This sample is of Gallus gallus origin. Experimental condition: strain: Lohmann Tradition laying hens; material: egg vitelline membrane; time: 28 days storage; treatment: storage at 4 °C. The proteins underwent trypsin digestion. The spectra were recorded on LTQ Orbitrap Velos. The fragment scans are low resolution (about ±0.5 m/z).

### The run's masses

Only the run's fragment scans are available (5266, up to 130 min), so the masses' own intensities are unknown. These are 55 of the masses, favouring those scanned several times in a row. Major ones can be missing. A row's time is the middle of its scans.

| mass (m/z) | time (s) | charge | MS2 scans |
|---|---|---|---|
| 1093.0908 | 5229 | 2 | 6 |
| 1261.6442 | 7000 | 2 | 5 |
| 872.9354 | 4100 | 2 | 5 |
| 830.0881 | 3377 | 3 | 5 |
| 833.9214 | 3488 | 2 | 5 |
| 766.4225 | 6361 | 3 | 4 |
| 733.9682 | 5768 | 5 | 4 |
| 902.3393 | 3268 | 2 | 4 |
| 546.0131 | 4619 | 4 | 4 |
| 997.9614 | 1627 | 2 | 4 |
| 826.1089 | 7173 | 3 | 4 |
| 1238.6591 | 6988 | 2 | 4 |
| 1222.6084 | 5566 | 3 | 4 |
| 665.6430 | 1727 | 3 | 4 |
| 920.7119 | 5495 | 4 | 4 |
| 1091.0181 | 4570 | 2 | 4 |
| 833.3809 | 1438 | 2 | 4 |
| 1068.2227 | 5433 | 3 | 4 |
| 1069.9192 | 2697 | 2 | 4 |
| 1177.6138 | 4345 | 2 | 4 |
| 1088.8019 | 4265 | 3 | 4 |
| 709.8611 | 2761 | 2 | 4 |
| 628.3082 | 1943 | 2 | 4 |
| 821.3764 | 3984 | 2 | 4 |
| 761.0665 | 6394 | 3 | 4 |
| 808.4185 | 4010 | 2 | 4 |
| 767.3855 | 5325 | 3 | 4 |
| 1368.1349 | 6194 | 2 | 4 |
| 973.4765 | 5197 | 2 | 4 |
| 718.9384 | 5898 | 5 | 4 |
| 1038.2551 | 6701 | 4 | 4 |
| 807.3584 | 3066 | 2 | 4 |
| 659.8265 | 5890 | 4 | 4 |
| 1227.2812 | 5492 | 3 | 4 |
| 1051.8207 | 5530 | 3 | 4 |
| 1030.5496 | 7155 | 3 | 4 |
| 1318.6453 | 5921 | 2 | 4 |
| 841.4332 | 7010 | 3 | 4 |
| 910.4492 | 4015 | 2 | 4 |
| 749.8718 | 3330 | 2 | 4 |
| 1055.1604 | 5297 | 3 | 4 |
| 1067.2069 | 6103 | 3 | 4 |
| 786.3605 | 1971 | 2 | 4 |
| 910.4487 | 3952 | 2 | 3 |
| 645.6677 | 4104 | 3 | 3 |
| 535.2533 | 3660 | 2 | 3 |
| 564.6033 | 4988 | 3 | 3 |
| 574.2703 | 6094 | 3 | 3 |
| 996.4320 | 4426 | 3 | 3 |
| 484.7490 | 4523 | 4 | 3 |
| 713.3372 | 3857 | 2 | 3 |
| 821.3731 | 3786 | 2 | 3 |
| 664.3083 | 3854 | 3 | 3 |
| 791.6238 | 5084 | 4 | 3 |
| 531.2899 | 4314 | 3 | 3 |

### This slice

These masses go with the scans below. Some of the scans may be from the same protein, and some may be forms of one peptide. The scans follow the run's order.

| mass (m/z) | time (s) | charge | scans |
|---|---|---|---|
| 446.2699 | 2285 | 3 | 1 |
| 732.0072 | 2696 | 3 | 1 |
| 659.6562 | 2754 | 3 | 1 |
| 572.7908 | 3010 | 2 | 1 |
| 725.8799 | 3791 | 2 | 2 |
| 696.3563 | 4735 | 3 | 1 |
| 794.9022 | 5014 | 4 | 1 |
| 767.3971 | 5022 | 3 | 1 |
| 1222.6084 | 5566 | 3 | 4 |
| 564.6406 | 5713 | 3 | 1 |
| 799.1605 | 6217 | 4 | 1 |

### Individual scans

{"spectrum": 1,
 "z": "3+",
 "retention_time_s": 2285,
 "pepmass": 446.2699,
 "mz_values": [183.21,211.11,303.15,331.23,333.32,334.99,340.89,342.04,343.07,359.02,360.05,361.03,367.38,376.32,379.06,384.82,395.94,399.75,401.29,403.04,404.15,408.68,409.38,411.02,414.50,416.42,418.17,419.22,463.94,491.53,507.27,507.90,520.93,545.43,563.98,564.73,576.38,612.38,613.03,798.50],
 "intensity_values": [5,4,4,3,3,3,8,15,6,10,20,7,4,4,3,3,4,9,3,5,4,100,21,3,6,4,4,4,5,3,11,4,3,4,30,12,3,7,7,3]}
Peak annotations: 183.21 a2 | 211.11 b2 | 333.32 y3 | 367.38 b7²⁺ | 399.75 y8²⁺ | 408.68 y12³⁺ | 463.94 y9²⁺ | 507.27 y10²⁺ | 563.98 y11²⁺ | 612.38 y12²⁺ | 798.50 y8
Top candidate: LPLSKPPLGTASR [high]
From: Collagen alpha-1(XVIII) chain (A0A8V0ZQJ6)

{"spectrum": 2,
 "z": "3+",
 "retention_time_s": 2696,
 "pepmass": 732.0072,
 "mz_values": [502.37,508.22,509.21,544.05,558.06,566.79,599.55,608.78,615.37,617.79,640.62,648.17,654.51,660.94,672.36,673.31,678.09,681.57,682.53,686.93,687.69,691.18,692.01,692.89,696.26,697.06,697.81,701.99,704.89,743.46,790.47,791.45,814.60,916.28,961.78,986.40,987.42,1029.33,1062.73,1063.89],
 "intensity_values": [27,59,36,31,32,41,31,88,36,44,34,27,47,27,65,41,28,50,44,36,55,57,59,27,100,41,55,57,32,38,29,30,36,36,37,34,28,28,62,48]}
Peak annotations: 502.37 y4 | 615.37 y5 | 617.79 b12²⁺ | 672.36 y6 | 681.57 b7 | 691.18 b13²⁺ | 743.46 y7 | 790.47 b16²⁺ or a8 | 814.60 y8 | 961.78 y9 | 1029.33 y20²⁺ | 1062.73 y10 | 1063.89 y10 M+1
Top candidate: HSSLNAAHNTVTFAAGLHEC[Carbamidomethyl]G [fairly high]
From: Zona pellucida sperm-binding protein 3 (ZP3, P79762)

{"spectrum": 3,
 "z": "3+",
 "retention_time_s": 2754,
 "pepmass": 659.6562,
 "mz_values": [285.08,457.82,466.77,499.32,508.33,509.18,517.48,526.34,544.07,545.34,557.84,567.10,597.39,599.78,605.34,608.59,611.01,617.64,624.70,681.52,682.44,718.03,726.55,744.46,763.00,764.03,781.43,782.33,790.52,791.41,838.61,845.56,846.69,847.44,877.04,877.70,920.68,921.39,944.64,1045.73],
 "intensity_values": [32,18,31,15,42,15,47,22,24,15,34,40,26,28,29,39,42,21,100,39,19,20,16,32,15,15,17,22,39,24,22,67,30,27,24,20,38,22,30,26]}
Relative to scan 2, this peptide measures about 217.05 Da lighter. Shared peaks include scan 2's b7 and b12²⁺. Shifted by that mass: scan 2's y4 to 285.08 (y2 here), y7 to 526.34 (y5 here), y8 to 597.39 (y6 here), y9 to 744.46 (y7 here), y10 to 845.56 (y8 here).
Peak annotations: 285.08 y2 | 457.82 b9-H2O²⁺ | 466.77 b9²⁺ | 517.48 b10²⁺ | 526.34 y5 | 567.10 b11²⁺ | 597.39 y6 | 611.01 b18³⁺ | 617.64 b12²⁺ | 681.52 b7 | 682.44 b7 M+1 | 726.55 b14²⁺ or y7-H2O | 744.46 y7 | 790.52 b16²⁺ | 845.56 y8 | 846.69 y8 M+1 | 877.04 y17²⁺ | 920.68 y18²⁺ | 944.64 y9 | 1045.73 y10
Top candidate: HSSLNAAHNTVTFAAGLHE [high]
From: Zona pellucida sperm-binding protein 3 (ZP3, P79762)

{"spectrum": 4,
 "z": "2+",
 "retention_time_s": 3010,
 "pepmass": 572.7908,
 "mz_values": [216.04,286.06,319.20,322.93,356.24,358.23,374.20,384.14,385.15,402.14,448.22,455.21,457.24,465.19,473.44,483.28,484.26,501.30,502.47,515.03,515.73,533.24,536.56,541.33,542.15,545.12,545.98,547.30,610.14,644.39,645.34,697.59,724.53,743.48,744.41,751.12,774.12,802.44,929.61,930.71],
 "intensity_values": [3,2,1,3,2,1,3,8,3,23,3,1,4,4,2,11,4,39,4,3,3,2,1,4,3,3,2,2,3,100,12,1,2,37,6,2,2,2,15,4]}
Peak annotations: 216.04 b2 | 319.20 y3 | 322.93 y6²⁺ | 374.20 a3 | 384.14 b3-H2O | 402.14 b3 | 448.22 y4 | 473.44 a4 | 483.28 b4-H2O | 501.30 b4 | 502.47 b4 M+1 | 515.73 y9²⁺ | 644.39 y6 | 645.34 y6 M+1 | 743.48 y7 | 744.41 y7 M+1 | 929.61 y8 | 930.71 y8 M+1
Top candidate: NTWVPVEGSR [high]
From: Zona pellucida sperm-binding protein 3 (ZP3, P79762)

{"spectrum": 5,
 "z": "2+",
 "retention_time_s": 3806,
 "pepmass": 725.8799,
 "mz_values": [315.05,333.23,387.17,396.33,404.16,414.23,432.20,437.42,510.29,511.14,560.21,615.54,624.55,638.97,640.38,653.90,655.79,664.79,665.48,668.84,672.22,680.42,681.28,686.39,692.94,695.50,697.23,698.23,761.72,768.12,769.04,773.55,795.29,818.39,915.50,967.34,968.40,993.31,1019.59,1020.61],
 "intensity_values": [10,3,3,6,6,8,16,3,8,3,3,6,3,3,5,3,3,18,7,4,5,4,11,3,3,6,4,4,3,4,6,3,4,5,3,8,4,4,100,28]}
Peak annotations: 315.05 b4-H2O | 333.23 b4 | 404.16 a5 | 414.23 b5-H2O | 432.20 b5 | 437.42 y3 | 510.29 y9²⁺ | 640.38 b7-H2O | 697.23 b8-H2O | 915.50 b10 | 1019.59 y9 | 1020.61 y9 M+1
Top candidate: SSSAVPEGSLVYVR [fairly high]
From: Collagen alpha-1(XVIII) chain (A0A8V0ZQJ6)

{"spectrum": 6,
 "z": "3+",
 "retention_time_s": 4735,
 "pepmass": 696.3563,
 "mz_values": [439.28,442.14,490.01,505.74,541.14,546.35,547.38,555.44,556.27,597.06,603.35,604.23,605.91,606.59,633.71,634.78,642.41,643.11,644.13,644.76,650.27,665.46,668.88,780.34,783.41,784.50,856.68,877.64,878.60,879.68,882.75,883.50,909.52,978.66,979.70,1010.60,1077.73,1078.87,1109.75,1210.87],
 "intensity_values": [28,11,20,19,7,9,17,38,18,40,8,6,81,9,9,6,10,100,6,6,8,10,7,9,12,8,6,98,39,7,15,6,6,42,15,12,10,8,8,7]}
Peak annotations: 439.28 y7²⁺ | 442.14 b8²⁺ | 490.01 y8²⁺ | 505.74 b9²⁺ | 555.44 b10²⁺ | 597.06 b11-H2O²⁺ | 603.35 y10²⁺ | 605.91 b11²⁺ | 665.46 y5 | 783.41 b7 | 877.64 y7 | 878.60 y7 M+1 | 978.66 y8 | 979.70 y8 M+1 | 1010.60 b9 | 1077.73 y9 | 1078.87 y9 M+1 | 1109.75 b10 | 1210.87 b11
Top candidate: LHEC[Carbamidomethyl]GSVVQVTPDTLIYR [fairly high]
From: Zona pellucida sperm-binding protein 3 (ZP3, P79762)

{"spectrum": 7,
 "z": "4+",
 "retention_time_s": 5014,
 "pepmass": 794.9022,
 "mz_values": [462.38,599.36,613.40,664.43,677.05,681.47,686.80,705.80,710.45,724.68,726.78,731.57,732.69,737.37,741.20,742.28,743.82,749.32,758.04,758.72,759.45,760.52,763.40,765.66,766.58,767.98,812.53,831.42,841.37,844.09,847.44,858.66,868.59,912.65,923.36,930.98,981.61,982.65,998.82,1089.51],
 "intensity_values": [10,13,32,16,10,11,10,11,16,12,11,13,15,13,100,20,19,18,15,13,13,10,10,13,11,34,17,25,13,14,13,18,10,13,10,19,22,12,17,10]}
Peak annotations: 462.38 y4 | 599.36 y5 | 681.47 y6-NH3 | 767.98 y22-H2O³⁺ | 831.42 b15²⁺ | 858.66 b7 | 912.65 y8 | 930.98 b17²⁺ | 1089.51 b20²⁺
Top candidate: VVRFDKLPGFGDSIEAQC[Carbamidomethyl]GTSVDVHSSLR [fairly high]
From: Ovalbumin (SERPINB14, P01012) (or a close relative)

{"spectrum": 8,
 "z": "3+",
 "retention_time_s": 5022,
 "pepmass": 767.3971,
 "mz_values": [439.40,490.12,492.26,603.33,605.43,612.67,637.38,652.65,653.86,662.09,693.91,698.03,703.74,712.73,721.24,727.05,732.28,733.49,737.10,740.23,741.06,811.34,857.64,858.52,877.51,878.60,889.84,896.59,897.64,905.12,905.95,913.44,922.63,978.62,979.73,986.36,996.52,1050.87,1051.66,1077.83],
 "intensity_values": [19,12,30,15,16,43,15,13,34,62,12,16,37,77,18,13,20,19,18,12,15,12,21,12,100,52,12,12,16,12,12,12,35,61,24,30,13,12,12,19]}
Peak annotations: 492.26 y4 | 605.43 y5 | 637.38 b11²⁺ | 693.91 b12-H2O²⁺ | 857.64 y14²⁺ | 896.59 y7 | 905.12 b15²⁺ | 986.36 y16²⁺ | 1050.87 y17²⁺
Top candidate: VTEQESKPVQM[Oxidation]MYKIGLFR [medium]; VTEQESKPVQMM[Oxidation]YKIGLFR [very low]
The fragments leave the site open.
From: a variant or close relative of Ovalbumin (SERPINB14, P01012)

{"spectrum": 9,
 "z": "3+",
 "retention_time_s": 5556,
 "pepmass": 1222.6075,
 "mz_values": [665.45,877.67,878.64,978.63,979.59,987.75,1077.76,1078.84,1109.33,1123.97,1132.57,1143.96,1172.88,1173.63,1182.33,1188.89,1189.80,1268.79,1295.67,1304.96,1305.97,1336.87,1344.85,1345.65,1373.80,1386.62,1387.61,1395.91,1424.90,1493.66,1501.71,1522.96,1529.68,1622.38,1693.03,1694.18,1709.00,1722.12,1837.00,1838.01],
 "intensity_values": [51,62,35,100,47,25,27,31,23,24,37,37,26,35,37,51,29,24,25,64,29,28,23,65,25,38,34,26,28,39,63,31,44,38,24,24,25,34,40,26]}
Against scan 6, this peptide measures about 1578.75 Da heavier. Recurring here: that scan's y5, y7, y8 and y9. Moved by the same mass, divided by the ion's charge: that scan's b10²⁺ to 1344.85 (b26²⁺ here).
Peak annotations: 665.45 y5 | 877.67 y7 | 878.64 y7 M+1 | 978.63 y8 | 979.59 y8 M+1 | 987.75 y17²⁺ | 1077.76 y9 | 1143.96 y21²⁺ | 1172.88 b23-H2O²⁺ | 1304.96 y11 | 1305.97 y11 M+1 | 1344.85 b26²⁺ | 1424.90 y26²⁺ | 1493.66 y27²⁺ | 1501.71 b29²⁺ | 1522.96 b15 | 1693.03 b17 | 1694.18 b17 M+1 | 1837.00 y16 | 1838.01 y16 M+1
Top candidate: HSSLNAAHNTVTFAAGLHEC[Carbamidomethyl]GSVVQVTPDTLIYR [fairly high]
From: Zona pellucida sperm-binding protein 3 (ZP3, P79762)

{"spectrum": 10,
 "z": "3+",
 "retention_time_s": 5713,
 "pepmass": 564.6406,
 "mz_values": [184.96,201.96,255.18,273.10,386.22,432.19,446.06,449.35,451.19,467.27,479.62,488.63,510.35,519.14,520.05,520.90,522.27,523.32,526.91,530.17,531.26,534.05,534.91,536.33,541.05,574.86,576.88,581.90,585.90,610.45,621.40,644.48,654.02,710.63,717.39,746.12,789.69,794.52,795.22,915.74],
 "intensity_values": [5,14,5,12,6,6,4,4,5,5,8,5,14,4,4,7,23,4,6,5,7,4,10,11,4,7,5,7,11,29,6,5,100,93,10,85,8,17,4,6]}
Peak annotations: 201.96 b2 | 255.18 b3-H2O | 273.10 b3 | 386.22 b4 | 479.62 b9²⁺ | 510.35 y8²⁺ | 522.27 y4 | 523.32 y4 M+1 | 536.33 b10²⁺ | 574.86 y9²⁺ | 576.88 b11-H2O²⁺ | 585.90 b11²⁺ | 610.45 y10²⁺ | 621.40 y5 | 654.02 y11²⁺ | 710.63 y12²⁺ | 717.39 y6-NH3 | 746.12 y13²⁺
Top candidate: NSALSAEERLVFSLR [high]
From: Zona pellucida sperm-binding protein 3 (ZP3, P79762)

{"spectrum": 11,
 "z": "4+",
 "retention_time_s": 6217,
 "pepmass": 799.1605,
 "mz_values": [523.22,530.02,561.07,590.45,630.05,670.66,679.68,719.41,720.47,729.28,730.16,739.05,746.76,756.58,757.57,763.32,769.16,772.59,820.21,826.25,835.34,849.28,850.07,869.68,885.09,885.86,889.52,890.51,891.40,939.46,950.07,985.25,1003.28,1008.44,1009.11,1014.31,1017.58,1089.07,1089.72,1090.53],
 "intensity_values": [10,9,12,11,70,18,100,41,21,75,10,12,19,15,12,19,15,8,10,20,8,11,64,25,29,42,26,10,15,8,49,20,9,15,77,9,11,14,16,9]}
Peak annotations: 523.22 b6 | 530.02 y9²⁺ | 630.05 y11²⁺ | 679.68 y12²⁺ | 719.41 b8 | 720.47 b8 M+1 | 729.28 y13²⁺ | 869.68 b17²⁺ | 885.09 y16²⁺ | 889.52 b10 | 890.51 b10 M+1 | 891.40 y24³⁺ | 1017.58 b11 | 1089.07 y19²⁺
Top candidate: AVAGSHPVAVQC[Trioxidation]QEAQLVVTVHRDLFGTGR [very low]
From: Zona pellucida sperm-binding protein 3 (ZP3, P79762), if the peptide is right

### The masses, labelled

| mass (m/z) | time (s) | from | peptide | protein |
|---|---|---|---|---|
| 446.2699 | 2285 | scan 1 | LPLSKPPLGTASR | Collagen alpha-1(XVIII) chain (A0A8V0ZQJ6) |
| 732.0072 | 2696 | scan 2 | HSSLNAAHNTVTFAAGLHEC[Carbamidomethyl]G | ZP3 |
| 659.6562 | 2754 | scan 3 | HSSLNAAHNTVTFAAGLHE | ZP3 |
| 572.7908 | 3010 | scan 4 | NTWVPVEGSR | ZP3 |
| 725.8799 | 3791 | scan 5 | SSSAVPEGSLVYVR | Collagen alpha-1(XVIII) chain (A0A8V0ZQJ6) |
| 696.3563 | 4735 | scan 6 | LHEC[Carbamidomethyl]GSVVQVTPDTLIYR | ZP3 |
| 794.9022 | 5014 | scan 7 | VVRFDKLPGFGDSIEAQC[Carbamidomethyl]GTSVDVHSSLR | SERPINB14 (or a close relative) |
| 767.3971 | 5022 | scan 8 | VTEQESKPVQM[Oxidation]MYKIGLFR (site uncertain) | a variant or close relative of SERPINB14 |
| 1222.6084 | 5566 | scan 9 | HSSLNAAHNTVTFAAGLHEC[Carbamidomethyl]GSVVQVTPDTLIYR | ZP3 |
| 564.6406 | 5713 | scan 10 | NSALSAEERLVFSLR | ZP3 |
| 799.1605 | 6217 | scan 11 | AVAGSHPVAVQC[Trioxidation]QEAQLVVTVHRDLFGTGR (only a guess) | ZP3, if the peptide is right |

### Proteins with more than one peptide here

- Scans 1 and 5: 2 peptides of Collagen alpha-1(XVIII) chain (A0A8V0ZQJ6). These scans cover residues 190-202 and 661-674 of its 930 residues.
- Scans 2, 3, 4, 6, 9 and 10: 6 peptides of Zona pellucida sperm-binding protein 3 (ZP3, P79762). These scans cover residues 92-125, 173-187 and 320-329 of its 437 residues. Scan 11 may belong here too.
- Scans 7 and 8: 2 peptides of Ovalbumin (SERPINB14, P01012) or of its close relatives.